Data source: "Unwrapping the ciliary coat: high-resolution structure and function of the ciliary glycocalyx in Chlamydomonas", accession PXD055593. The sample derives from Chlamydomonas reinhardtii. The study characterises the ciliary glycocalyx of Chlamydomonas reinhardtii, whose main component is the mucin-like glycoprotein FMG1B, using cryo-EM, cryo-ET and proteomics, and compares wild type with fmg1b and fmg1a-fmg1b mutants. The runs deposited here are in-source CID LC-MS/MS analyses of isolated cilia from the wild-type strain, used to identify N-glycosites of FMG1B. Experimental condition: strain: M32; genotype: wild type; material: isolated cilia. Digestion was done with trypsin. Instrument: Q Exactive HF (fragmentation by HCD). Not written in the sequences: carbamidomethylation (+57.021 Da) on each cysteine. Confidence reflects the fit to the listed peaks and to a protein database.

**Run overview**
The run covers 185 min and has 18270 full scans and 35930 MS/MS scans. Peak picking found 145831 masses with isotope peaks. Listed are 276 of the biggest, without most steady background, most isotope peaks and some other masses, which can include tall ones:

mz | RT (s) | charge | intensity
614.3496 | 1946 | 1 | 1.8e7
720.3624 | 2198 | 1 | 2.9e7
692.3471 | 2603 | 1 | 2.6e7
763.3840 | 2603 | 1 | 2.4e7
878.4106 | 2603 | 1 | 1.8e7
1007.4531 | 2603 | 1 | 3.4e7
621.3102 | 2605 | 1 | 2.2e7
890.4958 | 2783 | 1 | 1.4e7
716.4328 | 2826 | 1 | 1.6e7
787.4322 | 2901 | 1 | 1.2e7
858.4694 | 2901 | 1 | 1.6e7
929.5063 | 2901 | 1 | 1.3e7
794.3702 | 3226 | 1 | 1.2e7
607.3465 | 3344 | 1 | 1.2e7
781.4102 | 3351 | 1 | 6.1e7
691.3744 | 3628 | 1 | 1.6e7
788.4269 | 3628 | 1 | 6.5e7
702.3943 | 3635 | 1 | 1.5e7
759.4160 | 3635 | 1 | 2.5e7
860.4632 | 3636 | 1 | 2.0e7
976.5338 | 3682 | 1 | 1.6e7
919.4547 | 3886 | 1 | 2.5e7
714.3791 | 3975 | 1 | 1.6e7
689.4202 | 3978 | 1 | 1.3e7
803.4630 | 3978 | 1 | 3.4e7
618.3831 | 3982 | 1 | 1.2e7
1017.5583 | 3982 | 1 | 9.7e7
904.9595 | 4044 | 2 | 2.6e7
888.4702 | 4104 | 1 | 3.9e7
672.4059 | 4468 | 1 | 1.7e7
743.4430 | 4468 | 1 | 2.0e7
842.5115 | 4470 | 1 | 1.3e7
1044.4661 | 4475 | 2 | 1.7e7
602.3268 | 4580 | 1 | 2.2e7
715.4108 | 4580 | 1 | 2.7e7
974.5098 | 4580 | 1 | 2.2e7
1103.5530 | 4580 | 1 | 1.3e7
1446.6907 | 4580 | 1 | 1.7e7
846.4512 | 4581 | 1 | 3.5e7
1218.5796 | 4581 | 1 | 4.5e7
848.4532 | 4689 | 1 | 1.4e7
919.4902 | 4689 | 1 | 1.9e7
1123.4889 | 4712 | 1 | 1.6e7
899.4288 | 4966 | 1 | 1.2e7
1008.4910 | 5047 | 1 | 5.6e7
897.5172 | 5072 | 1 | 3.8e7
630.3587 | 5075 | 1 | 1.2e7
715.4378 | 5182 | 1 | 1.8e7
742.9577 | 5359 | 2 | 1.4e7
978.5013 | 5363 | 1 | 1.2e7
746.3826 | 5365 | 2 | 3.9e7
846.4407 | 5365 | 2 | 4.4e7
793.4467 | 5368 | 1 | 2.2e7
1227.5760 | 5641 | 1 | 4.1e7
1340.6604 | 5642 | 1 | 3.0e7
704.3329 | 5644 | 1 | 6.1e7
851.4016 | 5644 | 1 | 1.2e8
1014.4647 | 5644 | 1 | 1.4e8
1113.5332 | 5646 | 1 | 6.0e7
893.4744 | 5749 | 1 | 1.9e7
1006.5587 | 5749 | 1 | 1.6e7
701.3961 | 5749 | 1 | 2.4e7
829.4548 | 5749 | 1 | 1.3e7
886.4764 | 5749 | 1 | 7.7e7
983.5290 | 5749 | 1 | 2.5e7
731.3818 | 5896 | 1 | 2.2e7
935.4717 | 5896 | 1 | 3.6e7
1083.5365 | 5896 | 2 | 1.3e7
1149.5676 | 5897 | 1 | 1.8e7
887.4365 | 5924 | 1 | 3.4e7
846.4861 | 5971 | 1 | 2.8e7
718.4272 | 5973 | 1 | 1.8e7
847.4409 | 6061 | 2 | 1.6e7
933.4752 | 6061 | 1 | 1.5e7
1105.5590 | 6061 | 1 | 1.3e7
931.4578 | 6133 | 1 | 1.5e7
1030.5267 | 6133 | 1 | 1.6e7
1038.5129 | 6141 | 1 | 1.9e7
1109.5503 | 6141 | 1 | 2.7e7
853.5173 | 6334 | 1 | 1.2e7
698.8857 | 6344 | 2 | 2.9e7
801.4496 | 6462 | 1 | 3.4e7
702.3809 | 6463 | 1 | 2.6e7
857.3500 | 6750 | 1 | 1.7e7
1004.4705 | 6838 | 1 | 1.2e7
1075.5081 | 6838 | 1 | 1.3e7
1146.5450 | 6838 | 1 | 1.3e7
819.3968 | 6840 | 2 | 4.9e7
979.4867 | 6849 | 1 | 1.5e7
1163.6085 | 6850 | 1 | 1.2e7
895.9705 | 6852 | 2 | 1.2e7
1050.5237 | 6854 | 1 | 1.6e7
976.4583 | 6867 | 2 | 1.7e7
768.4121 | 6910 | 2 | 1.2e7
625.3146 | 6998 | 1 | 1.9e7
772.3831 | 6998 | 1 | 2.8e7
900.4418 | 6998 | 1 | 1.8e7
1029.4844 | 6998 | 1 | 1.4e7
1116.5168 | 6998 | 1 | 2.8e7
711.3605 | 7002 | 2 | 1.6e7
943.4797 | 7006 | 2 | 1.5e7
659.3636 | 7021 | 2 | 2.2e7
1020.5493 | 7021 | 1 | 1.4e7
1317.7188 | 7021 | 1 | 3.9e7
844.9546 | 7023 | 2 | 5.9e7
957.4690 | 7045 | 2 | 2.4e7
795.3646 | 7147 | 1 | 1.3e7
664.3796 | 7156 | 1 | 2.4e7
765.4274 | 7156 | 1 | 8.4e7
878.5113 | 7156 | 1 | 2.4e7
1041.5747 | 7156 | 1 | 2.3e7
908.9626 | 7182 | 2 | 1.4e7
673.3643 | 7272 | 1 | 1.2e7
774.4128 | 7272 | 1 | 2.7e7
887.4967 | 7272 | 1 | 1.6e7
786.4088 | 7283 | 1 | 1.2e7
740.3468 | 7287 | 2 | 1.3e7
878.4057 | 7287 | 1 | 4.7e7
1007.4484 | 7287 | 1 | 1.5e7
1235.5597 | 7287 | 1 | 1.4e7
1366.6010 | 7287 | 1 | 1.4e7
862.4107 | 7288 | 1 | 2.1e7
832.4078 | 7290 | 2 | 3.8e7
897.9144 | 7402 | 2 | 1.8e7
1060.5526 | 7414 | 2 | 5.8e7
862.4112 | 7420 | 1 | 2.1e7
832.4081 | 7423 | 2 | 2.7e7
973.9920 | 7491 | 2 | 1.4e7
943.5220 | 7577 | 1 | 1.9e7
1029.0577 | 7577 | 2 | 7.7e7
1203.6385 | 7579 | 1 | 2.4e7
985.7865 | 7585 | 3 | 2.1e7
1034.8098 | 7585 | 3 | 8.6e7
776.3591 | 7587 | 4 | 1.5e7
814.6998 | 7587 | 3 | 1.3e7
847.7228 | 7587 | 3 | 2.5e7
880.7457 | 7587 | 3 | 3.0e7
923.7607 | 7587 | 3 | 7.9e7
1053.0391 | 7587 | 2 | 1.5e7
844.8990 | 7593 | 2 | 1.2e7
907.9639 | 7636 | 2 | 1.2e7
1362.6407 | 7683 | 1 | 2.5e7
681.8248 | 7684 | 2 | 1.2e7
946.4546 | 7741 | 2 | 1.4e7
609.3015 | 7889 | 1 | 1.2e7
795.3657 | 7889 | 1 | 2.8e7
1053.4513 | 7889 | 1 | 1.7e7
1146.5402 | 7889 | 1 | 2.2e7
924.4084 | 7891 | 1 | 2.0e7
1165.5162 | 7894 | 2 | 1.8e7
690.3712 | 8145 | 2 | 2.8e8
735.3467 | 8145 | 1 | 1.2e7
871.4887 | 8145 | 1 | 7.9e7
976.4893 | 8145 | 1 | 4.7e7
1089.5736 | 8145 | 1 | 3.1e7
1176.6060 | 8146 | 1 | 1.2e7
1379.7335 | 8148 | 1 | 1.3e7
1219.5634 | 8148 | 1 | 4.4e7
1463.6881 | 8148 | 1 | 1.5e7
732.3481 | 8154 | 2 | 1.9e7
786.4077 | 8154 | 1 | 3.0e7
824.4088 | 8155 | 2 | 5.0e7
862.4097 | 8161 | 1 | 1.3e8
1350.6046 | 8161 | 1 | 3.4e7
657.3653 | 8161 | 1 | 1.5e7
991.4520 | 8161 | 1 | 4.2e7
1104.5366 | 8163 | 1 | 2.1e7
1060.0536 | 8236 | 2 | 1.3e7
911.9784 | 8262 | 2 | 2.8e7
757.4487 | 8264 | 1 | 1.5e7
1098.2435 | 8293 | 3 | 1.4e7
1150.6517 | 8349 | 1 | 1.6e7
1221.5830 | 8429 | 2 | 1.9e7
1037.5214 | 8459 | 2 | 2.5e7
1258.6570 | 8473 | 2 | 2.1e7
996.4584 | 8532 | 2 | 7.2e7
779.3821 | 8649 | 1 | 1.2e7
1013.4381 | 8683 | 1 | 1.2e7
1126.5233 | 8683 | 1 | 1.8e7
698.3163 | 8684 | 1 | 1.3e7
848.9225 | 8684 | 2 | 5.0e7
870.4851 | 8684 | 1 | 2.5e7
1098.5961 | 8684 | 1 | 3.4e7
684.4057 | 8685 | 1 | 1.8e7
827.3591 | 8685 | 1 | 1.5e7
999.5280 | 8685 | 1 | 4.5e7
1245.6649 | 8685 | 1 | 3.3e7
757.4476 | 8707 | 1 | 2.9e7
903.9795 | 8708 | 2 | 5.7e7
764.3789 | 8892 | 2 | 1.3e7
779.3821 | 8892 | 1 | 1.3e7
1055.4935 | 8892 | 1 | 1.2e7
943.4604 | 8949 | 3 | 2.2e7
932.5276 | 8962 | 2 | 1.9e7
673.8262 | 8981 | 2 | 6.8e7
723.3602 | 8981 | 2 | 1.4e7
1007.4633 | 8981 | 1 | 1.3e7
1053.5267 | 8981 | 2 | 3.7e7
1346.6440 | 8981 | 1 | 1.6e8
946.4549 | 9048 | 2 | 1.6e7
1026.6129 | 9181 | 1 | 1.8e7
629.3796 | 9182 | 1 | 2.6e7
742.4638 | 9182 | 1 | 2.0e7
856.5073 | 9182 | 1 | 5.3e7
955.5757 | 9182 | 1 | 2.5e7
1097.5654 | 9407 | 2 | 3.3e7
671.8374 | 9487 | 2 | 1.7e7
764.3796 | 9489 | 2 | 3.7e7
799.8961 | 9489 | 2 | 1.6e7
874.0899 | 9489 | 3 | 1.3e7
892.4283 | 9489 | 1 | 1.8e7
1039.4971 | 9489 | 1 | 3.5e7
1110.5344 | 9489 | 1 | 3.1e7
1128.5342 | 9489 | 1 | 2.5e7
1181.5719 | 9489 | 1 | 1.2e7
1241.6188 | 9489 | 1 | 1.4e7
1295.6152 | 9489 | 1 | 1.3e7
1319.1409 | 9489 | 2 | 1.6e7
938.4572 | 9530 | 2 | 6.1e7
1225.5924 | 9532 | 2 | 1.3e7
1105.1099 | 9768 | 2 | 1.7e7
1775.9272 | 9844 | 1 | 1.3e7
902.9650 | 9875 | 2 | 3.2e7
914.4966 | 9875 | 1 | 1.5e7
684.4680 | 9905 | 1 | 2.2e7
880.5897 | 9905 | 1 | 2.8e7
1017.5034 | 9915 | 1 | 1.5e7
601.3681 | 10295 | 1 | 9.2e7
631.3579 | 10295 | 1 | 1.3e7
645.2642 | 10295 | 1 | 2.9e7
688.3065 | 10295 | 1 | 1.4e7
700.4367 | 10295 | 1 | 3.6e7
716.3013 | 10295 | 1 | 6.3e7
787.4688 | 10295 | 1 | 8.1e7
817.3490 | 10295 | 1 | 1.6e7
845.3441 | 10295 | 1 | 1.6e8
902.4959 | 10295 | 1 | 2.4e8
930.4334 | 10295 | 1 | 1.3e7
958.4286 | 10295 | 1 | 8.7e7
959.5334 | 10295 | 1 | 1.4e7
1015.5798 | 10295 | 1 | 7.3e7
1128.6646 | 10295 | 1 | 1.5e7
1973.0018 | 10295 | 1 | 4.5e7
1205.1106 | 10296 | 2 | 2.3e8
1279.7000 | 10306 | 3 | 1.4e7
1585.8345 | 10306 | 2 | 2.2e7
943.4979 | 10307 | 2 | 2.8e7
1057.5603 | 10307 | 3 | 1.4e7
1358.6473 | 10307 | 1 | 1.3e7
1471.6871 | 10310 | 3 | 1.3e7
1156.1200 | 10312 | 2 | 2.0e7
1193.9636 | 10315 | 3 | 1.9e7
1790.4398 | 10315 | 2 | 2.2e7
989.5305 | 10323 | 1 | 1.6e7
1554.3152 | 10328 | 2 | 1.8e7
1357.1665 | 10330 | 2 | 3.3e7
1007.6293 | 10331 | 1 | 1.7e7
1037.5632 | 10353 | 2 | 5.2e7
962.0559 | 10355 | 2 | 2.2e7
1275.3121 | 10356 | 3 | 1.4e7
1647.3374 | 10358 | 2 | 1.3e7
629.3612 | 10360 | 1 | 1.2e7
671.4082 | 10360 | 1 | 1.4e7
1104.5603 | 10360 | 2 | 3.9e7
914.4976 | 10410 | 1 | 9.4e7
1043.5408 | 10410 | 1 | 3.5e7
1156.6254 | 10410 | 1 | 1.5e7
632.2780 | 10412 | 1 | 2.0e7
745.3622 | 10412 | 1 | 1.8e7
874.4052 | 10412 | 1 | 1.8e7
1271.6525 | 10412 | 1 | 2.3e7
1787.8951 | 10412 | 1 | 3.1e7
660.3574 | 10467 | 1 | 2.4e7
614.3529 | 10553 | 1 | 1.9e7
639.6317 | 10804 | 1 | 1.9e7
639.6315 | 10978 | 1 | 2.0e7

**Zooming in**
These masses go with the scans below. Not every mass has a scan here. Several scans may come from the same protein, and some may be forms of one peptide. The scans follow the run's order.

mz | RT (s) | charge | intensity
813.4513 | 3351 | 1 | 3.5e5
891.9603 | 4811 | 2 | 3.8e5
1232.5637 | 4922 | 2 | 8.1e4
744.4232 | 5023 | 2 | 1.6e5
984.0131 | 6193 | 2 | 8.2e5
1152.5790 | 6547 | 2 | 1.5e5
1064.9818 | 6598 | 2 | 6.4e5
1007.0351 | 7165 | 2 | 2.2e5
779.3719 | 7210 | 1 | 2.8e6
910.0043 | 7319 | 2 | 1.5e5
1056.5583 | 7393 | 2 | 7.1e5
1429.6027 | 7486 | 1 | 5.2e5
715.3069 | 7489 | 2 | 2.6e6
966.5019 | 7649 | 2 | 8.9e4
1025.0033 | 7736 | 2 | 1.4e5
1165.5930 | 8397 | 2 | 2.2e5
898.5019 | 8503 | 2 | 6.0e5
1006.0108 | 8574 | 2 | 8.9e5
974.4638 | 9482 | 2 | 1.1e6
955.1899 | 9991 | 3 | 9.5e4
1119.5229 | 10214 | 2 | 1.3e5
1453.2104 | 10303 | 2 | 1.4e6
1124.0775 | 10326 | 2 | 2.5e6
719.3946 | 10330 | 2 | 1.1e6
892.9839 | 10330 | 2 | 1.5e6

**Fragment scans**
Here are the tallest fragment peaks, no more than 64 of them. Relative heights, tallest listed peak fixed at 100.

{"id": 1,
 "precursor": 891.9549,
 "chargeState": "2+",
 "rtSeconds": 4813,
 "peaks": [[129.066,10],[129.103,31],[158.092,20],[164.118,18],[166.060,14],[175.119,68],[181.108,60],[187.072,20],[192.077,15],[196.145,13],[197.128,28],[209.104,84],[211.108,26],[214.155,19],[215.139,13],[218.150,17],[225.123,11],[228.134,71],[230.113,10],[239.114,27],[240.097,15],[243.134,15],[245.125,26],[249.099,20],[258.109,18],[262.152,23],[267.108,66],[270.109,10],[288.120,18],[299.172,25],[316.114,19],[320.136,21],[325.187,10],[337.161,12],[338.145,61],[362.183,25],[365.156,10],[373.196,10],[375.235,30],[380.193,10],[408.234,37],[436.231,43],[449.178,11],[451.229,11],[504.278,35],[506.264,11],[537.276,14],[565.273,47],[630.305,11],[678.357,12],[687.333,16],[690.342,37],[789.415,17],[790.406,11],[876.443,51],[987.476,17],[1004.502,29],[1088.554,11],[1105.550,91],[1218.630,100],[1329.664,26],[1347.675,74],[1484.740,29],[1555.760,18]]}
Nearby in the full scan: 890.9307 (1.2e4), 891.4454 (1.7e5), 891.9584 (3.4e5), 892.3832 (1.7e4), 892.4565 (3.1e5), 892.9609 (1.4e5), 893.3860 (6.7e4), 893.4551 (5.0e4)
Proposed sequence: VQAHELTQSVGEEISR
Assignment confidence: confident, 99%
Assignments: 175.119 = y1, 262.152 = y2, 375.235 = y3, 504.278 = y4, 690.342 = y6, 789.415 = y7, 876.443 = y8, 1004.502 = y9, 1105.550 = y10, 1218.630 = y11, 1347.675 = y12, 1484.740 = y13, 1555.760 = y14, 228.134 = b2, 299.172 = b3, 436.231 = b4, 565.273 = b5, 678.357 = b6, 158.092 = y1-NH3, 245.125 = y2-NH3, 987.476 = y9-NH3, 1329.664 = y12-H2O, 211.108 = b2-NH3, 408.234 = a4, 537.276 = a5, 181.108 = int AH-CO, 187.072 = int GE, 197.128 = int LT-H2O, 209.104 = int AH, 215.139 = int LT, 225.123 = int EL-H2O, 230.113 = int TQ, 239.114 = int HE-CO, 243.134 = int EL, 249.099 = int HE-H2O, 267.108 = int HE, 316.114 = int GEE, 320.136 = int AHE-H2O, 337.161 = int QAH, 338.145 = int AHE, 362.183 = int HEL-H2O, 380.193 = int HEL, 451.229 = int AHEL

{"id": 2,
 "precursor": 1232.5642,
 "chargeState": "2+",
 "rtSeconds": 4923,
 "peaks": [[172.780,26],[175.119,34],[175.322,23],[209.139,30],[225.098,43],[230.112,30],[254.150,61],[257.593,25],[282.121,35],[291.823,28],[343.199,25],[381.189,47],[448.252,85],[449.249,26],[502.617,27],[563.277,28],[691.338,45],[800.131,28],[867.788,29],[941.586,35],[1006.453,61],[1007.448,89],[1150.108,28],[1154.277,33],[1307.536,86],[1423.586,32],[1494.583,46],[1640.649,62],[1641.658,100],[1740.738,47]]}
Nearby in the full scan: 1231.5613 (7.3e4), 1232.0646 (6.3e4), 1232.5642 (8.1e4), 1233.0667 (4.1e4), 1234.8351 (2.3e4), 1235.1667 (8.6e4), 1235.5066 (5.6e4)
Proposed sequence: no peptide assigned

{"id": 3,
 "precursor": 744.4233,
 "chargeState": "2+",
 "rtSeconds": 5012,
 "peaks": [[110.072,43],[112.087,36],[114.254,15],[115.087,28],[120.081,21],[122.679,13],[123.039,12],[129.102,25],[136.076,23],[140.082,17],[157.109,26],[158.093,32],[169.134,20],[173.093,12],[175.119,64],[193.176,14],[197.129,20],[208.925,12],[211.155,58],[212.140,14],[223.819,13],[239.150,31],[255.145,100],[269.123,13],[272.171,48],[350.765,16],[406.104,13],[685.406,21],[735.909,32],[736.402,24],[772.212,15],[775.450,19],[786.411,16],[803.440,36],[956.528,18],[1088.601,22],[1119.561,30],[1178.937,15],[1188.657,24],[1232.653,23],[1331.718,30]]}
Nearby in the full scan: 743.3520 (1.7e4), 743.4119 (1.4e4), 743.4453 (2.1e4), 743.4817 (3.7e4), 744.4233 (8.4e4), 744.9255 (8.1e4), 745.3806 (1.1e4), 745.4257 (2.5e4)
Proposed sequence: RVIYAAELTAQPR
Assignment confidence: confident, 99%
Assignments: 175.119 = y1, 272.171 = y2, 685.406 = y6, 956.528 = y9, 1119.561 = y10, 1232.653 = y11, 1331.718 = y12, 803.440 = b7, 1088.601 = b10, 157.109 = y1-H2O, 158.093 = y1-NH3, 255.145 = y2-NH3, 239.150 = b2-NH3, 786.411 = b7-NH3, 735.909 = precursor-NH3^2, 173.093 = int TA, 112.087 = immonium R-NH3, 136.076 = immonium Y

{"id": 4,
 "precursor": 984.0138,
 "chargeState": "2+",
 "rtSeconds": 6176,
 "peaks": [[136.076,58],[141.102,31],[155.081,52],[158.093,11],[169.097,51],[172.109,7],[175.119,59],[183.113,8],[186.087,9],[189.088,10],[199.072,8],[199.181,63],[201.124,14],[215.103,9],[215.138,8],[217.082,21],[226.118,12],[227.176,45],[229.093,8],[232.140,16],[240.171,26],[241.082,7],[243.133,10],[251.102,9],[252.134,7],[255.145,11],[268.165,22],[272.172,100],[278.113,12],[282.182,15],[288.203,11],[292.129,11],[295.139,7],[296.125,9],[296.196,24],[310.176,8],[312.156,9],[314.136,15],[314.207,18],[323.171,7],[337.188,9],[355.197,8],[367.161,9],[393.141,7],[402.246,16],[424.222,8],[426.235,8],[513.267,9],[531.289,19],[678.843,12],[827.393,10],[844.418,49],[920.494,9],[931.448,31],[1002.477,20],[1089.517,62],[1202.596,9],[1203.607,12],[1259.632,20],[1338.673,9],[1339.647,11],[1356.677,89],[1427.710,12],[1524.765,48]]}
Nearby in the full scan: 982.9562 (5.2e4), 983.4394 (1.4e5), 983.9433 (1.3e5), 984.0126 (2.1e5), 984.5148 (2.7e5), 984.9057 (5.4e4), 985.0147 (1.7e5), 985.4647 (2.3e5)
Proposed sequence: LLSEPAPGISASPSEENLR
Assignment confidence: confident, 99%
Assignments: 175.119 = y1, 288.203 = y2, 402.246 = y3, 531.289 = y4, 844.418 = y7, 931.448 = y8, 1002.477 = y9, 1089.517 = y10, 1202.596 = y11, 1259.632 = y12, 1356.677 = y13, 678.843 = y13^2, 1427.710 = y14, 1524.765 = y15, 227.176 = b2, 314.207 = b3, 158.093 = y1-NH3, 1338.673 = y13-H2O, 1339.647 = y13-NH3, 296.196 = b3-H2O, 199.181 = a2, 141.102 = int PA-CO, 155.081 = int PG, 169.097 = int PA, 183.113 = int LS-H2O, 189.088 = int SE-CO, 199.072 = int SE-H2O, 201.124 = int LS, 217.082 = int SE, 226.118 = int APG, 268.165 = int PGI, 296.125 = int SEP-H2O, 314.136 = int SEP, 323.171 = int PAPG, 355.197 = int PGIS, 426.235 = int PGISA, 513.267 = int PGISAS, 1203.607 = y11+i

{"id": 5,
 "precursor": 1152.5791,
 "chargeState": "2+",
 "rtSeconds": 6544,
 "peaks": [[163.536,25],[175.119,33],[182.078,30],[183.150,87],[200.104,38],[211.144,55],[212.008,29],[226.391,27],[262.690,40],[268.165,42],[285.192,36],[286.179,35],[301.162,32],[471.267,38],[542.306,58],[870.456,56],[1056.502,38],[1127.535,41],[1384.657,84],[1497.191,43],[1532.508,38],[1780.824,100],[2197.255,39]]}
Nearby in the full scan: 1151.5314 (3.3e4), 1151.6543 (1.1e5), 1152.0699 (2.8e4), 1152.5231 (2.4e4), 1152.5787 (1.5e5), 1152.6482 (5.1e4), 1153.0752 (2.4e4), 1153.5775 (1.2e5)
Proposed sequence: AAGIPIPSPDGEAAGEAAGEAPAQR as its M+1 isotope
Assignment confidence: fairly confident, 90%
Assignments: 175.119 = y1, 471.267 = y4, 542.306 = y5, 870.456 = y9, 1056.502 = y11, 1127.535 = y12, 1384.657 = y15, 1780.824 = y19, 200.104 = b3, 183.150 = int IP-CO, 211.144 = int IP, 268.165 = int GIP

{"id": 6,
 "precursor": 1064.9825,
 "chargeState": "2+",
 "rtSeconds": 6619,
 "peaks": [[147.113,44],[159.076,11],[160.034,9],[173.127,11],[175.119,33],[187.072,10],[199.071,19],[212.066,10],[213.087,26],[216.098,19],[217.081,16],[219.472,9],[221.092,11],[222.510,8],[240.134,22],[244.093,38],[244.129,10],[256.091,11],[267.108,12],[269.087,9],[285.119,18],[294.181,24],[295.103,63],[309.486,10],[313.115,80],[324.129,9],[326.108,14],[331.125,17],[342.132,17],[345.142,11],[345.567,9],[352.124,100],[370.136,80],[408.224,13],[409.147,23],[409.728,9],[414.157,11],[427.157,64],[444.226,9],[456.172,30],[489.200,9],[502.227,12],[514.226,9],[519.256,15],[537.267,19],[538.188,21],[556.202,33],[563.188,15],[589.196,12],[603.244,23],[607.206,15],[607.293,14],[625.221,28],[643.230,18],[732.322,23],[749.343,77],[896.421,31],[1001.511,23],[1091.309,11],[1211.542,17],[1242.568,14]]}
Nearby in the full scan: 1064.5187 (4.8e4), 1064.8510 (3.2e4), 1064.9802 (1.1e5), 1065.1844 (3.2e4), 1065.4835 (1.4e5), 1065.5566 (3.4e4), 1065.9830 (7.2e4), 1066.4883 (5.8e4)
Proposed sequence: GN[-17.0265]GTGGESIYGEKFPDENFK
Assignment confidence: leaning, 70%
Assignments: 147.113 = y1, 294.181 = y2, 408.224 = y3, 537.267 = y4, 749.343 = y6, 896.421 = y7, 212.066 = b3, 313.115 = b4, 370.136 = b5, 427.157 = b6, 556.202 = b7, 643.230 = b8, 519.256 = y4-H2O, 732.322 = y6-NH3, 295.103 = b4-H2O, 352.124 = b5-H2O, 409.147 = b6-H2O, 538.188 = b7-H2O, 625.221 = b8-H2O, 285.119 = a4, 159.076 = int GT, 187.072 = int GE, 199.071 = int ES-H2O, 213.087 = int PD, 216.098 = int GTG, 217.081 = int ES, 221.092 = int YG, 244.093 = int EN, 256.091 = int N[-17.0265]GT, 331.125 = int GGES, 342.132 = int PDE, 345.142 = int TGGE, 456.172 = int PDEN, 489.200 = int FPDE, 603.244 = int PDENF

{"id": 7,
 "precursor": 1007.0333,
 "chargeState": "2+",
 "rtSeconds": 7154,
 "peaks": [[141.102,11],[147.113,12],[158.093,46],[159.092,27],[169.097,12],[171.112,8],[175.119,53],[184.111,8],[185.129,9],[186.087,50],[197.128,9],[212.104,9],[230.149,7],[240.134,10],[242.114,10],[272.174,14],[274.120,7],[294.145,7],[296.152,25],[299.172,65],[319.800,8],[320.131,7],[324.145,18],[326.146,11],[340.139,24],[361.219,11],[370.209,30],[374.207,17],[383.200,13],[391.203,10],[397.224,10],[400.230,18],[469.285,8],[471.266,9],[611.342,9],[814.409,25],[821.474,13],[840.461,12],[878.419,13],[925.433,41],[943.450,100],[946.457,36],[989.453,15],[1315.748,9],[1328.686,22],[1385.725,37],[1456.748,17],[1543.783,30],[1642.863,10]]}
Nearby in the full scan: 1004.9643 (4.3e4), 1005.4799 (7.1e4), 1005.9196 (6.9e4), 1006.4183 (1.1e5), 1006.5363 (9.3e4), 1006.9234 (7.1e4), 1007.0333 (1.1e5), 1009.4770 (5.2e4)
Proposed sequence: NAIAVSAGPVEYGGALAAPAGR as its M+1 isotope
Assignment confidence: confident, 99%
Assignments: 175.119 = y1, 400.230 = y4, 471.266 = y5, 840.461 = y10, 1328.686 = y14, 1385.725 = y15, 1456.748 = y16, 1543.783 = y17, 1642.863 = y18, 186.087 = b2, 299.172 = b3, 370.209 = b4, 469.285 = b5, 383.200 = y4-NH3, 158.093 = a2, 141.102 = int AP-CO, 169.097 = int AP, 171.112 = int AV, 185.129 = int AI, 197.128 = int PV, 240.134 = int AAP

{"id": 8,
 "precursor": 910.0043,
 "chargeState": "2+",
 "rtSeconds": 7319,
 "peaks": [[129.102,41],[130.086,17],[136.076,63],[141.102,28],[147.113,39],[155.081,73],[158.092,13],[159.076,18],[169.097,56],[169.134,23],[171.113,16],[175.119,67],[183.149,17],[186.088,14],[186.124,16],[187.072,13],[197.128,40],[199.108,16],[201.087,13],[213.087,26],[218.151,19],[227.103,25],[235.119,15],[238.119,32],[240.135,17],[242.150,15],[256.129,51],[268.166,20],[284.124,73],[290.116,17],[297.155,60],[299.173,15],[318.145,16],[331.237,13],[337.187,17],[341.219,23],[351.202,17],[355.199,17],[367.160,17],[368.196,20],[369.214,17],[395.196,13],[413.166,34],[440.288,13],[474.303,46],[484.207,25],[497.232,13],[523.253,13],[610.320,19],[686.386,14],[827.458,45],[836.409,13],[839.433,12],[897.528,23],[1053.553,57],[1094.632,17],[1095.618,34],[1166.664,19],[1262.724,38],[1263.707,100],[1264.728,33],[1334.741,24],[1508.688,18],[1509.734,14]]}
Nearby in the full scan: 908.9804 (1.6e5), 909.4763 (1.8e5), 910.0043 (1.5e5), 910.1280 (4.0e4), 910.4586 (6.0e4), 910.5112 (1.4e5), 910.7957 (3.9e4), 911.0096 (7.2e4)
Proposed sequence: VPASLQGLPEPAQAELAK
Assignment confidence: confident, 99%
Assignments: 147.113 = y1, 218.151 = y2, 331.237 = y3, 827.458 = y8, 1053.553 = y10, 1166.664 = y11, 197.128 = b2, 268.166 = b3, 355.199 = b4, 129.102 = y1-H2O, 130.086 = y1-NH3, 337.187 = b4-H2O, 169.134 = a2

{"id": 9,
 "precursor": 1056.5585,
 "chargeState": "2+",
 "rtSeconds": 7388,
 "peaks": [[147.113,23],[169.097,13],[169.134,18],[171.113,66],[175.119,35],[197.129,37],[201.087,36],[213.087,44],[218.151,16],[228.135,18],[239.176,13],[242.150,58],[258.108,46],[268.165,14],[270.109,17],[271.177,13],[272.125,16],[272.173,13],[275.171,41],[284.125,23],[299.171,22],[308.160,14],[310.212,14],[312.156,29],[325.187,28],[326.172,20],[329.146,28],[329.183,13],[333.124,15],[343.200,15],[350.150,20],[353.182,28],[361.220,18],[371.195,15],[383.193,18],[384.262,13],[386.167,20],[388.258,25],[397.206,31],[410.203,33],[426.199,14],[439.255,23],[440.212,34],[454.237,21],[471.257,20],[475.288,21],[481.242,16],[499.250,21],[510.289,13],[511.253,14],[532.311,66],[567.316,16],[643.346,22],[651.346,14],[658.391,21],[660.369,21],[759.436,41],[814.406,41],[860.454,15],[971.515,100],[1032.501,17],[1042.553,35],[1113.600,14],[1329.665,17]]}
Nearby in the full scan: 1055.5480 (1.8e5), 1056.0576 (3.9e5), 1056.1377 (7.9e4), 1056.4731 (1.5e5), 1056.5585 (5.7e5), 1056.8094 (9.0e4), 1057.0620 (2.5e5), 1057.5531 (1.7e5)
Proposed sequence: LGAEAGLGLDTAAPDVQGSLGAK as its M+1 isotope
Assignment confidence: confident, 99%
Assignments: 147.113 = y1, 218.151 = y2, 275.171 = y3, 388.258 = y4, 475.288 = y5, 532.311 = y6, 660.369 = y7, 759.436 = y8, 971.515 = y10, 1042.553 = y11, 1113.600 = y12, 1329.665 = y14, 171.113 = b2, 242.150 = b3, 371.195 = b4, 499.250 = b6, 643.346 = y7-NH3, 353.182 = b4-H2O, 481.242 = b6-H2O, 651.346 = b8-H2O, 343.200 = a4, 471.257 = a6, 169.097 = int AP, 201.087 = int AE, 213.087 = int PD, 228.135 = int VQ, 258.108 = int GAE, 272.125 = int AEA, 284.125 = int APD, 299.171 = int AGLG, 312.156 = int PDV, 329.146 = int GAEA, 329.183 = int SLGA, 383.193 = int APDV, 440.212 = int PDVQ

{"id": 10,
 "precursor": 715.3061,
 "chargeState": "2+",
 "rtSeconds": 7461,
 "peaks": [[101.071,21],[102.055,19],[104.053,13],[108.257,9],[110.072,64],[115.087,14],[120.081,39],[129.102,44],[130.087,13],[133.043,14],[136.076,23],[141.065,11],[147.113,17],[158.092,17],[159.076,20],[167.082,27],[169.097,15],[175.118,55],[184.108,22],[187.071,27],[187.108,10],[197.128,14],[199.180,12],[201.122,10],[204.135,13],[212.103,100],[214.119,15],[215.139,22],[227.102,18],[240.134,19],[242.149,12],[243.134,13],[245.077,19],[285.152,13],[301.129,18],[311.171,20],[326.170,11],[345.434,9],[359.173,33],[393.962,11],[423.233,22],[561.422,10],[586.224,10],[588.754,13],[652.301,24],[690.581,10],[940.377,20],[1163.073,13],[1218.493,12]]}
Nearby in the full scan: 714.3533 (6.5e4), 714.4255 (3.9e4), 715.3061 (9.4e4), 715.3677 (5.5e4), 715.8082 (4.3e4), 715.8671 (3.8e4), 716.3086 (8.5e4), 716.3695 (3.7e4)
Proposed sequence: PNFMCQGGDFTR
Assignment confidence: confident, 99%
Assignments: 175.118 = y1, 423.233 = y3, 652.301 = y6, 940.377 = y8, 1218.493 = y10, 212.103 = b2, 359.173 = b3, 158.092 = y1-NH3, 184.108 = a2, 101.071 = immonium Q, 104.053 = immonium M, 120.081 = immonium F, 133.043 = immonium C(cam)

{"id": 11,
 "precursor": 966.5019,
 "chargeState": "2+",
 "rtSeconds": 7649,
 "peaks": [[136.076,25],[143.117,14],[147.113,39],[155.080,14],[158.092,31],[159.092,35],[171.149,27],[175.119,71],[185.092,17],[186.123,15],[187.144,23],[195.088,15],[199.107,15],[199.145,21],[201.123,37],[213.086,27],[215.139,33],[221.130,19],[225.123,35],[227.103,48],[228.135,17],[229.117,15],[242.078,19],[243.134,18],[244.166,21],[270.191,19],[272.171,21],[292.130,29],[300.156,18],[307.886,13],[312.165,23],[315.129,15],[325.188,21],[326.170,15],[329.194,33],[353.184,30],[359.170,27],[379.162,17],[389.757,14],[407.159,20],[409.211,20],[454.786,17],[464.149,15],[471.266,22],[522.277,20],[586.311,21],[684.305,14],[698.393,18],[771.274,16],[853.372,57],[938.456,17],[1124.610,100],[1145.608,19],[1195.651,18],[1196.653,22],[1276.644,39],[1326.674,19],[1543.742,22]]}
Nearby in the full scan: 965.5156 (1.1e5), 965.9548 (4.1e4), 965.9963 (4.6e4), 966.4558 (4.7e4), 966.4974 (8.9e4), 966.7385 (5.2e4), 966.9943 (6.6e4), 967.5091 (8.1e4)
Proposed sequence: VVDSGFMAPEVTINAAPGR as its M+1 isotope
Assignment confidence: fairly confident, 90%
Assignments: 175.119 = y1, 329.194 = y3, 471.266 = y5, 698.393 = y7, 1124.610 = y11, 1195.651 = y12, 1326.674 = y13, 199.145 = b2, 158.092 = y1-NH3, 312.165 = y3-NH3, 171.149 = a2, 292.130 = int SGF, 326.170 = int PEV, 407.159 = int DSGF, 1196.653 = y12+i

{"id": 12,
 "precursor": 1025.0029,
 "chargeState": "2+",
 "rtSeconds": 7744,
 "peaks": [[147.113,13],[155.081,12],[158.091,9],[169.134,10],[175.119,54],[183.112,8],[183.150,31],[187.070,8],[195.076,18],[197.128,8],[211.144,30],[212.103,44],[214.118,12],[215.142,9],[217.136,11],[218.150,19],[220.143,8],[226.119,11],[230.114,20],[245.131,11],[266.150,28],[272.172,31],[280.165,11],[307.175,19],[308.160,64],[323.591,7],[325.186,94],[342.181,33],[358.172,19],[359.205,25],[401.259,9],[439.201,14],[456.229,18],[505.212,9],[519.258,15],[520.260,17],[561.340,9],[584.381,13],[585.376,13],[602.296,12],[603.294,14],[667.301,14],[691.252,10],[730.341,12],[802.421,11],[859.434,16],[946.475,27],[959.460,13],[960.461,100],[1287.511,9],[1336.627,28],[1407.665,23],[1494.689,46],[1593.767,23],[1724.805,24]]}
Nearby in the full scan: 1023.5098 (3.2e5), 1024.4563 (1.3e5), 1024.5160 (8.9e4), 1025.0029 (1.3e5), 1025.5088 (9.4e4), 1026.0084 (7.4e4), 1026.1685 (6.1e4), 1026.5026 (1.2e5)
Proposed sequence: NPIMVSAGGFESGPGFAAPSR
Assignment confidence: confident, 99%
Assignments: 175.119 = y1, 359.205 = y3, 802.421 = y8, 859.434 = y9, 946.475 = y10, 1336.627 = y14, 1407.665 = y15, 1494.689 = y16, 1593.767 = y17, 1724.805 = y18, 212.103 = b2, 325.186 = b3, 456.229 = b4, 158.091 = y1-NH3, 342.181 = y3-NH3, 959.460 = y20-NH3^2, 195.076 = b2-NH3, 307.175 = b3-H2O, 308.160 = b3-NH3, 439.201 = b4-NH3, 155.081 = int GP, 183.150 = int PI-CO, 211.144 = int PI, 217.136 = int IM-CO, 245.131 = int IM

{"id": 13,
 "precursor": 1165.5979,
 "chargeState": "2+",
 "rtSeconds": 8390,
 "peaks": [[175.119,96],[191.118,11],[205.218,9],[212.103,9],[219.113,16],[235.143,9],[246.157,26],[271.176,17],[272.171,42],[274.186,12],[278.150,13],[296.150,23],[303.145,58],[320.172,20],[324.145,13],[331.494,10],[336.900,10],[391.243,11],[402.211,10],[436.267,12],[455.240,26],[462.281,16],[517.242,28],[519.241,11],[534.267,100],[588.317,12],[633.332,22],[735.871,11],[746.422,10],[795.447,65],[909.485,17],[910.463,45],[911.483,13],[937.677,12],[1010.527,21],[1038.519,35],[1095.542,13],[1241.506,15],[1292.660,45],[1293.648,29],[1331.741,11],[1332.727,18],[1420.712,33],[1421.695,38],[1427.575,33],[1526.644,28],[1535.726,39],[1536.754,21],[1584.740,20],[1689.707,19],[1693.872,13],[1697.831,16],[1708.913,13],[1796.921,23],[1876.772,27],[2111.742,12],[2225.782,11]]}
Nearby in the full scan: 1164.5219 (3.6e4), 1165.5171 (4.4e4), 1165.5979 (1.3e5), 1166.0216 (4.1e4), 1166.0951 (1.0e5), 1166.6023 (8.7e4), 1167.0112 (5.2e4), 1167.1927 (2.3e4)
Proposed sequence: YRVDVLYEGPLDDTYATAIR
Assignment confidence: confident, 99%
Assignments: 175.119 = y1, 795.447 = y7, 910.463 = y8, 1292.660 = y12, 1421.695 = y13, 1584.740 = y14, 1697.831 = y15, 1796.921 = y16, 320.172 = b2, 534.267 = b4, 633.332 = b5, 746.422 = b6, 909.485 = b7, 1038.519 = b8, 1095.542 = b9, 1420.712 = b12, 1535.726 = b13, 271.176 = y2-NH3, 303.145 = b2-NH3, 402.211 = b3-NH3, 517.242 = b4-NH3, 391.243 = a3, 1010.527 = a8

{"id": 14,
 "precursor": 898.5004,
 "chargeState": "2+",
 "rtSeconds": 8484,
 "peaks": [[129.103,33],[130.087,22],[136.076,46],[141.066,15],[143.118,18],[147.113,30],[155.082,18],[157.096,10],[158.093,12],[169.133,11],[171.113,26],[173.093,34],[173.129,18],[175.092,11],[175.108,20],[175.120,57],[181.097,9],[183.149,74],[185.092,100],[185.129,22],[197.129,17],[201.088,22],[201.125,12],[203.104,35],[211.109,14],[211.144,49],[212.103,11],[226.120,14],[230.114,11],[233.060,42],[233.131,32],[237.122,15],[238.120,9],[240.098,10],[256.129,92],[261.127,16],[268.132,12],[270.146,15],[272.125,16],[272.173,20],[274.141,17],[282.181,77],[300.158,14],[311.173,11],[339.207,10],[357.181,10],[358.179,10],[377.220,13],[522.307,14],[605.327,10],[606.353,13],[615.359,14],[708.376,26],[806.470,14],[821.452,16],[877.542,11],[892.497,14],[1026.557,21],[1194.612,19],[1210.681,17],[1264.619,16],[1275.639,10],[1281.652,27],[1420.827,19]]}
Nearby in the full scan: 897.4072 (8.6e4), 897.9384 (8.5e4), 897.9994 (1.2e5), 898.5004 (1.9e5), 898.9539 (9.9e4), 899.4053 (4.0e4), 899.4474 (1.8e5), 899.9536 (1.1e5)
Proposed sequence: no confident match

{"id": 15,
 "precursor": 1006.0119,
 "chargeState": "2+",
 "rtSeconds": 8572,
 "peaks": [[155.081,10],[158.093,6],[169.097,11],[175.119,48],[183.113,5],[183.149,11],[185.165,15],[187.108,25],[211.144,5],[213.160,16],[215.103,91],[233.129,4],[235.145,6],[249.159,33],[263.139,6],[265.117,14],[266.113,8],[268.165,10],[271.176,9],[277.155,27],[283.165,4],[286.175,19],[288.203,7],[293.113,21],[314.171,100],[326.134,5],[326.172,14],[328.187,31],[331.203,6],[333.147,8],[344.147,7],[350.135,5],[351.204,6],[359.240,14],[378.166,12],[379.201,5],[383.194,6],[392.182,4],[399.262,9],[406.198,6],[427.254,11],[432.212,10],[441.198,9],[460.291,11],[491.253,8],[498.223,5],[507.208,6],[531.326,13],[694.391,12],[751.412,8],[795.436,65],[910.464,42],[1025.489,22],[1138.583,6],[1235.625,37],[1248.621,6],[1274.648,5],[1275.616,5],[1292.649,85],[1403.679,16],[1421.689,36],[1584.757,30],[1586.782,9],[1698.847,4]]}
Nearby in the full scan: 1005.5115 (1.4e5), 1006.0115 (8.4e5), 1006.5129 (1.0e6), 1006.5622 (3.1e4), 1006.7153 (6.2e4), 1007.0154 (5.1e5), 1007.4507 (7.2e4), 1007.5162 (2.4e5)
Against scan 13, the neutral mass is about 319.17 Da lighter. Recurring here: scan 13's y1, y7, y8, y12, y13 and y14. Moved by the same mass: that scan's b4 to 215.103 (b2 here), b6 to 427.254 (b4 here).
Proposed sequence: VDVLYEGPLDDTYATAIR
Assignment confidence: confident, 99%
Assignments: 175.119 = y1, 288.203 = y2, 359.240 = y3, 460.291 = y4, 531.326 = y5, 694.391 = y6, 795.436 = y7, 910.464 = y8, 1025.489 = y9, 1138.583 = y10, 1235.625 = y11, 1292.649 = y12, 1421.689 = y13, 1584.757 = y14, 215.103 = b2, 314.171 = b3, 427.254 = b4, 158.093 = y1-NH3, 271.176 = y2-NH3, 1274.648 = y12-H2O, 1275.616 = y12-NH3, 1403.679 = y13-H2O, 187.108 = a2, 286.175 = a3, 399.262 = a4, 155.081 = int GP, 183.149 = int PL-CO, 185.165 = int VL-CO, 211.144 = int PL, 213.160 = int VL, 249.159 = int LY-CO, 265.117 = int TY, 268.165 = int GPL, 277.155 = int LY, 293.113 = int YE, 326.172 = int PLD, 328.187 = int DVL, 344.147 = int LDD, 350.135 = int YEG, 383.194 = int GPLD, 406.198 = int LYE, 441.198 = int PLDD, 491.253 = int DVLY

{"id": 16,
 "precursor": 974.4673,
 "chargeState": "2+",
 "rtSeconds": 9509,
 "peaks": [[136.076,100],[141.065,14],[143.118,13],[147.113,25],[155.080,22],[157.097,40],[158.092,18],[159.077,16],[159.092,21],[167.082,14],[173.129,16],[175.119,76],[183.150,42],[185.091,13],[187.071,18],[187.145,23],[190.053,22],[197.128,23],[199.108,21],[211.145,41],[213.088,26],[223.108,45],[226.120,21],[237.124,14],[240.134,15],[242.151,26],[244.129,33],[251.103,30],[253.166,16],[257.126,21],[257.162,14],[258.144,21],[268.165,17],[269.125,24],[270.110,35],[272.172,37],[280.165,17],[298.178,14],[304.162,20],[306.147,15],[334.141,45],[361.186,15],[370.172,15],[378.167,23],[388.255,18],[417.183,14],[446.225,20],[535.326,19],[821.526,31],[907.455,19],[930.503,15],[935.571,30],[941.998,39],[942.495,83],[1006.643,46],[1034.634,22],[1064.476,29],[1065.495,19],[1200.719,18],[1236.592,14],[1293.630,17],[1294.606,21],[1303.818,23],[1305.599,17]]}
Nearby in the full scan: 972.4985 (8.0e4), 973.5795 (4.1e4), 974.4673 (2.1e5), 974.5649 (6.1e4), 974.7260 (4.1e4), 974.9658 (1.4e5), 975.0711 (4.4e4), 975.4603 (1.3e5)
Proposed sequence: GVSYTFGPDCVTEFLQK
Assignment confidence: fairly confident, 90%
Assignments: 147.113 = y1, 388.255 = y3, 535.326 = y4, 1236.592 = y10, 1293.630 = y11, 157.097 = b2, 244.129 = b3, 257.162 = y2-H2O, 258.144 = y2-NH3, 226.120 = b3-H2O, 136.076 = immonium Y

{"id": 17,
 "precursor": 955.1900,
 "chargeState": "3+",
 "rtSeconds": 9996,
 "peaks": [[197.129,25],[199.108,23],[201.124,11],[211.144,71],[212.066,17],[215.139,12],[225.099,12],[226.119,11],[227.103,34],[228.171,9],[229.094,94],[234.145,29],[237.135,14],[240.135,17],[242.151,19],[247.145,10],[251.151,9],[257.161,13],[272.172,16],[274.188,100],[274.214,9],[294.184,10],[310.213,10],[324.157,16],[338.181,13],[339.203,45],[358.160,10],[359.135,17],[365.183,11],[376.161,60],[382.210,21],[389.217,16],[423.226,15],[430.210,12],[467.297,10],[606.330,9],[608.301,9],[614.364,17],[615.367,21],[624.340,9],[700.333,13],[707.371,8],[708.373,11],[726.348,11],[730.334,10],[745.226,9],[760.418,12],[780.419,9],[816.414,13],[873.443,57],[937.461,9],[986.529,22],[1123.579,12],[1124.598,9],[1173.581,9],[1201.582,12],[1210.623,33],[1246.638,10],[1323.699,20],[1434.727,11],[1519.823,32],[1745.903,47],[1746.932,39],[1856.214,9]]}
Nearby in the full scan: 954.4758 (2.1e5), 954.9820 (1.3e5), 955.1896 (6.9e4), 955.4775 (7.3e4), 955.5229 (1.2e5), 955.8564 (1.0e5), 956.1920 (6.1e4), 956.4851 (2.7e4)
Proposed sequence: PLQPLGNIEGVPEPVISHLGALQDDVR
Assignment confidence: fairly confident, 90%
Assignments: 274.188 = y2, 389.217 = y3, 816.414 = y7, 873.443 = y8, 986.529 = y9, 1123.579 = y10, 1210.623 = y11, 1323.699 = y12, 1519.823 = y14, 760.418 = y14^2, 1745.903 = y16, 211.144 = b2, 339.203 = b3, 257.161 = y2-NH3, 242.151 = int LGA, 310.213 = int PVI, 324.157 = int PEP, 338.181 = int ISH, 382.210 = int PLGN, 423.226 = int VPEP

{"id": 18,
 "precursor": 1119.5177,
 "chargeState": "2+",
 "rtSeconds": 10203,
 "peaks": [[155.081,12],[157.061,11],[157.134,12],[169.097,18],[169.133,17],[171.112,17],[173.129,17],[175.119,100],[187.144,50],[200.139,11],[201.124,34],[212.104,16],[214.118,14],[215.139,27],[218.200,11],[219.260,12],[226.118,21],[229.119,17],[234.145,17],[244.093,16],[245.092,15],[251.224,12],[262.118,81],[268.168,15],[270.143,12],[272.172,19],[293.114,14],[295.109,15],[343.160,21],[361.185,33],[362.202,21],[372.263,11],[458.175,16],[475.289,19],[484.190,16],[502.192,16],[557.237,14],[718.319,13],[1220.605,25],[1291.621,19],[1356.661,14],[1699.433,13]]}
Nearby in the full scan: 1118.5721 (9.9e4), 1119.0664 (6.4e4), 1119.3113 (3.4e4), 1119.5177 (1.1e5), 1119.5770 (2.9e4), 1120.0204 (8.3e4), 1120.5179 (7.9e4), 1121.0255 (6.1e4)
Proposed sequence: FNVEYMYAPMGTDMLLGASK
Assignment confidence: fairly confident, 90%
Assignments: 234.145 = y2, 362.202 = y4, 475.289 = y5, 1220.605 = y12, 1291.621 = y13, 262.118 = b2, 361.185 = b3, 245.092 = b2-NH3, 343.160 = int NVE, 458.175 = int YMY, 502.192 = int PMGTD

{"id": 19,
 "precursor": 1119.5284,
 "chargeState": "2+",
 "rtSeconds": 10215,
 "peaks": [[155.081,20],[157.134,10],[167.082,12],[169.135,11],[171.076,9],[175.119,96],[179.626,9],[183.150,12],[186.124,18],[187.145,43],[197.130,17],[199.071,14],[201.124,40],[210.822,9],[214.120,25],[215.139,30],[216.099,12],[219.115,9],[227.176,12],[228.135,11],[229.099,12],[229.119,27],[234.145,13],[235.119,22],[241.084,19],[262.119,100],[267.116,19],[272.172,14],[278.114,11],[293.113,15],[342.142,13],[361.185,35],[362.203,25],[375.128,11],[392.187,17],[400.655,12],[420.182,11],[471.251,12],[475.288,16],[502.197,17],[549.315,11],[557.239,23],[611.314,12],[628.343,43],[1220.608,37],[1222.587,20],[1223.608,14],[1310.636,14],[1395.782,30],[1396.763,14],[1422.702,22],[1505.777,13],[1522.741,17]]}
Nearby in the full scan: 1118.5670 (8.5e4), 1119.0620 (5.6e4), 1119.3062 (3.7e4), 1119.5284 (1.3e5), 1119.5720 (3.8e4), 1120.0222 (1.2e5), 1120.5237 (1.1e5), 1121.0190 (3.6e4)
The same precursor as scan 18 and at about the same time. Shared peaks include that scan's b2, b3, y2, y4, y5 and y12.
Proposed sequence: FNVEYMYAPMGTDMLLGASK
Assignment confidence: fairly confident, 90%
Assignments: 234.145 = y2, 362.203 = y4, 475.288 = y5, 1220.608 = y12, 262.119 = b2, 361.185 = b3, 216.099 = int GAS, 502.197 = int PMGTD

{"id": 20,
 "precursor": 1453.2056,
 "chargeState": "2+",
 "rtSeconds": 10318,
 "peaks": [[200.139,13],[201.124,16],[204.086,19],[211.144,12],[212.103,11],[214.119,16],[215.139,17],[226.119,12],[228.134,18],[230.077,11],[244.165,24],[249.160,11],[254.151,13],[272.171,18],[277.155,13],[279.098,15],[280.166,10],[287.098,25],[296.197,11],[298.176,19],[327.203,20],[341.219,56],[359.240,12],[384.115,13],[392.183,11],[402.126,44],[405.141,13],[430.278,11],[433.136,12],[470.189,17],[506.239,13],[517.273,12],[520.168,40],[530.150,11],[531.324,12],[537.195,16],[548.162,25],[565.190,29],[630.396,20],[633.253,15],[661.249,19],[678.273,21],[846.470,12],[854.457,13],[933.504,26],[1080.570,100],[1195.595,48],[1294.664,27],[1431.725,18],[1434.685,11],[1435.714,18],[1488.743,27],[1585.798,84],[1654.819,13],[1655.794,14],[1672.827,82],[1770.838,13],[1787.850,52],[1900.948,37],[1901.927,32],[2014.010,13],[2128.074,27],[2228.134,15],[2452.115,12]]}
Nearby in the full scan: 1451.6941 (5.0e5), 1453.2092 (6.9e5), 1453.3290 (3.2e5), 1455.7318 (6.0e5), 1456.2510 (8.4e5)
Proposed sequence: DGNDYLVNLIDSPGHVDFSSEVTAALR as its M+1 isotope
Assignment confidence: leaning, 80%
Next best: DGNDYLVN[+0.9840]LIDSPGHVDFSSEVTAALR (doubtful, 15%)
Assignments (best match): 359.240 = y3, 430.278 = y4, 531.324 = y5, 630.396 = y6, 846.470 = y8, 933.504 = y9, 1080.570 = y10, 1195.595 = y11, 1294.664 = y12, 1431.725 = y13, 1488.743 = y14, 1585.798 = y15, 1672.827 = y16, 1787.850 = y17, 1900.948 = y18, 2014.010 = y19, 2128.074 = y20, 287.098 = b3, 402.126 = b4, 565.190 = b5, 678.273 = b6, 1654.819 = y16-H2O, 1655.794 = y16-NH3, 1770.838 = y17-NH3, 384.115 = b4-H2O, 548.162 = b5-NH3, 661.249 = b6-NH3, 537.195 = a5, 200.139 = int NL-CO, 201.124 = int VT, 214.119 = int VN, 228.134 = int NL, 230.077 = int ND, 249.160 = int YL-CO, 277.155 = int YL, 279.098 = int DY, 327.203 = int LVN, 341.219 = int NLI, 392.183 = int DYL, 506.239 = int PGHVD

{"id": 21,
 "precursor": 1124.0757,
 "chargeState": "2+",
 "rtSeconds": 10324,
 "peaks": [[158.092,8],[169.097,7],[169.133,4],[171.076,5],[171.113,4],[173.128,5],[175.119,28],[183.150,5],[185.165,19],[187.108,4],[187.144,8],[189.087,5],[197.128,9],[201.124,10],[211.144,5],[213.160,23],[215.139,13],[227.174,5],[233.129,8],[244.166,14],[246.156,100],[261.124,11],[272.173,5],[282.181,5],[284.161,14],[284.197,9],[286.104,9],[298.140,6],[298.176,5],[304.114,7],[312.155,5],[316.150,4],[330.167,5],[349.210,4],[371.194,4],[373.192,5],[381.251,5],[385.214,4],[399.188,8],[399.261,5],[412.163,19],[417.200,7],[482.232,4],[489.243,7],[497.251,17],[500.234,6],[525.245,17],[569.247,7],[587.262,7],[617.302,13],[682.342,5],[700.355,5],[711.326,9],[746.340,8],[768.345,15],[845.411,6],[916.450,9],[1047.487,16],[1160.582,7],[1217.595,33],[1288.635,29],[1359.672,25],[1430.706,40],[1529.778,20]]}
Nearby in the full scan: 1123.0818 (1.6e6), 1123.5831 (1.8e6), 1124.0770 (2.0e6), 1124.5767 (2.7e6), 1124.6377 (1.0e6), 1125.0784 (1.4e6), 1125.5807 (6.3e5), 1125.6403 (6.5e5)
Proposed sequence: STLTDSLVAAAGIMAVEQAGDAR
Assignment confidence: confident, 99%
Assignments: 175.119 = y1, 246.156 = y2, 489.243 = y5, 617.302 = y6, 746.340 = y7, 845.411 = y8, 916.450 = y9, 1047.487 = y10, 1160.582 = y11, 1217.595 = y12, 1288.635 = y13, 1359.672 = y14, 1430.706 = y15, 1529.778 = y16, 189.087 = b2, 158.092 = y1-NH3, 171.076 = b2-H2O, 284.161 = b3-H2O, 500.234 = b5-H2O, 587.262 = b6-H2O, 700.355 = b7-H2O, 171.113 = int VA, 173.128 = int SL-CO, 185.165 = int LV-CO, 187.144 = int TL-CO, 197.128 = int TL-H2O, 201.124 = int SL, 213.160 = int LV, 215.139 = int TL, 284.197 = int LVA, 286.104 = int TDS-H2O, 298.140 = int DSL-H2O, 304.114 = int TDS, 312.155 = int LTD-H2O, 316.150 = int DSL, 330.167 = int LTD, 373.192 = int AGIM, 417.200 = int LTDS

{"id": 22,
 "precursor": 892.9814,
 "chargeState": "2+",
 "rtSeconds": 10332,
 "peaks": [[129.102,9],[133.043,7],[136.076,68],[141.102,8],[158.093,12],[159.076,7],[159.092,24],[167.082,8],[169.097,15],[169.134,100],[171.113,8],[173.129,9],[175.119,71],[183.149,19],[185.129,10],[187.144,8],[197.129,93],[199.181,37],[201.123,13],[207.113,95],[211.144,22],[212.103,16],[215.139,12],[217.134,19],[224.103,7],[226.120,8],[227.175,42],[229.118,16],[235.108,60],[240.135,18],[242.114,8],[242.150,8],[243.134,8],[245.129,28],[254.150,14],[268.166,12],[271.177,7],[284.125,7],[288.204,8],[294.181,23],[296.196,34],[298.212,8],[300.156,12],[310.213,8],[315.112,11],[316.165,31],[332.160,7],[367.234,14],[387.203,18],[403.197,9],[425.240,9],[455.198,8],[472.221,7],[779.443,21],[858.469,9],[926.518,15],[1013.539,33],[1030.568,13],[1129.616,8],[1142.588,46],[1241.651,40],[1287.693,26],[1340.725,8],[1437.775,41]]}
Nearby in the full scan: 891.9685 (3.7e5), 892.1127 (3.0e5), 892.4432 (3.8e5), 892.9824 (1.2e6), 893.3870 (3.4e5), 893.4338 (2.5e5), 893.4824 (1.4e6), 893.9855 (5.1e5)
Proposed sequence: AYLPVVESFGFTSVLR
Assignment confidence: confident, 99%
Assignments: 175.119 = y1, 288.204 = y2, 779.443 = y7, 926.518 = y8, 1013.539 = y9, 1142.588 = y10, 1241.651 = y11, 1340.725 = y12, 1437.775 = y13, 235.108 = b2, 158.093 = y1-NH3, 271.177 = y2-NH3, 207.113 = a2, 296.196 = int PVV, 310.213 = int LPV, 425.240 = int PVVE, 136.076 = immonium Y

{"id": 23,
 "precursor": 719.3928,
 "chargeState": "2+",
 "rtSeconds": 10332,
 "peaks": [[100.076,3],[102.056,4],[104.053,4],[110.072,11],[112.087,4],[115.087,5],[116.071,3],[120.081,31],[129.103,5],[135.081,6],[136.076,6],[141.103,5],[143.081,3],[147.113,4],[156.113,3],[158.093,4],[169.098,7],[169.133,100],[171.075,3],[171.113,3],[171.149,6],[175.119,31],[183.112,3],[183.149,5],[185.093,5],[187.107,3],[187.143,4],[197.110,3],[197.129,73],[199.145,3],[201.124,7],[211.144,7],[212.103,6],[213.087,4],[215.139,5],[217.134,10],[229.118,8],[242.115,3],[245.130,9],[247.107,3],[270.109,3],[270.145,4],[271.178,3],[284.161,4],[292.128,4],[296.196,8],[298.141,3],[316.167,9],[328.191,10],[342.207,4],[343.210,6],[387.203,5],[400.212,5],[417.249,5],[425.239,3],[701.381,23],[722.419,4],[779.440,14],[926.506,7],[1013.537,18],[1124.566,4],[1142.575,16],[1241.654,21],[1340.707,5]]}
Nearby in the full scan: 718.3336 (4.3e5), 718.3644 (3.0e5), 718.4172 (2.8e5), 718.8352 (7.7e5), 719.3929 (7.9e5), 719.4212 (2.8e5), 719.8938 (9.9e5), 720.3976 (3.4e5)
Relative to scan 22, this peptide measures about 347.18 Da lighter. The two peak together, so the shorter may have broken off the longer in the ion source. Shared peaks include scan 22's y1, y7, y8, y9, y10, y11 and y12.
Proposed sequence: PVVESFGFTSVLR
Assignment confidence: confident, 99%
Assignments: 175.119 = y1, 722.419 = y6, 779.440 = y7, 926.506 = y8, 1013.537 = y9, 1142.575 = y10, 1241.654 = y11, 1340.707 = y12, 197.129 = b2, 296.196 = b3, 425.239 = b4, 158.093 = y1-NH3, 271.178 = y2-NH3, 1124.566 = y10-H2O, 169.133 = a2, 169.098 = int SV-H2O, 171.149 = int VV-CO, 187.107 = int SV, 199.145 = int VV, 201.124 = int VE-CO, 229.118 = int VE, 292.128 = int SFG, 102.056 = immonium E, 112.087 = immonium R-NH3, 120.081 = immonium F

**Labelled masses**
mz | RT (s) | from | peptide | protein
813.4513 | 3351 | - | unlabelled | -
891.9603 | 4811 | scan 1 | VQAHELTQSVGEEISR | DRC9
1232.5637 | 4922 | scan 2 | unlabelled | -
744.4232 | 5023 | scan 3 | RVIYAAELTAQPR | Elongation factor Tu, chloroplastic (A8JHX9)
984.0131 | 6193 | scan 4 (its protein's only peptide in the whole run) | LLSEPAPGISASPSEENLR | Uncharacterized protein (A8HQ77) (rests on one peptide)
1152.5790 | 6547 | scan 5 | AAGIPIPSPDGEAAGEAAGEAPAQR as its M+1 isotope | Uncharacterized protein (A0A2K3DEL0)
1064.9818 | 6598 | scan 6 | GN[-17.0265]GTGGESIYGEKFPDENFK (uncertain) | cyp1, if the peptide is right
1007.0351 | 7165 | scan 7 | NAIAVSAGPVEYGGALAAPAGR as its M+1 isotope | Uncharacterized protein (A0A2K3DEL0)
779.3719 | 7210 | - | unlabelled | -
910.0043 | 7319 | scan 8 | VPASLQGLPEPAQAELAK | Uncharacterized protein (A0A2K3DEL0)
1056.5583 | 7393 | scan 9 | LGAEAGLGLDTAAPDVQGSLGAK as its M+1 isotope | Uncharacterized protein (A0A2K3E6T1)
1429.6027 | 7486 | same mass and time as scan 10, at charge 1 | PNFMCQGGDFTR | cyp1
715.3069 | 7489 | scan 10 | PNFMCQGGDFTR | cyp1
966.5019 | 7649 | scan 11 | VVDSGFMAPEVTINAAPGR as its M+1 isotope | Uncharacterized protein (A0A2K3DEL0)
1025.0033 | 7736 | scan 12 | NPIMVSAGGFESGPGFAAPSR | Uncharacterized protein (A0A2K3DEL0)
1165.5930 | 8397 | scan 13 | YRVDVLYEGPLDDTYATAIR | Elongation factor Tu, chloroplastic (A8JHX9)
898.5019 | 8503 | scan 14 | unlabelled | -
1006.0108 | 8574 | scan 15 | VDVLYEGPLDDTYATAIR | Elongation factor Tu, chloroplastic (A8JHX9)
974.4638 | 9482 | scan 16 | GVSYTFGPDCVTEFLQK | Serine/threonine-protein phosphatase (Q9XGU3)
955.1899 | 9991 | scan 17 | PLQPLGNIEGVPEPVISHLGALQDDVR | Uncharacterized protein (A0A2K3DEL0)
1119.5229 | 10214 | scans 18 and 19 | FNVEYMYAPMGTDMLLGASK | Uncharacterized protein (A0A2K3E6T1)
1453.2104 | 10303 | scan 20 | DGNDYLVNLIDSPGHVDFSSEVTAALR as its M+1 isotope (uncertain) | Elongation factor Tu, chloroplastic (A8JHX9)
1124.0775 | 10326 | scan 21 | STLTDSLVAAAGIMAVEQAGDAR | Elongation factor Tu, chloroplastic (A8JHX9)
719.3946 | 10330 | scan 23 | PVVESFGFTSVLR | Elongation factor Tu, chloroplastic (A8JHX9)
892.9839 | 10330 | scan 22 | AYLPVVESFGFTSVLR | Elongation factor Tu, chloroplastic (A8JHX9)

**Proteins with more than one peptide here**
- Scans 3, 13, 15, 20, 21, 22 and 23: 7 peptides of Elongation factor Tu, chloroplastic (CHLRE_12g516200v5, A8JHX9). These scans cover residues 33-55, 94-120, 351-370, 714-726 and 773-788 of its 845 residues.
- Scans 5, 7, 8, 11, 12 and 17: 6 peptides of Uncharacterized protein (CHLRE_09g395769v5, A0A2K3DEL0). These scans cover residues 797-815, 1487-1513, 1632-1653, 2138-2155, 2238-2262 and 2428-2448 of its 3304 residues.
- Scans 9, 18 and 19: 2 peptides of Uncharacterized protein (CHLRE_01g032150v5, A0A2K3E6T1). These scans cover residues 308-327 and 802-824 of its 900 residues.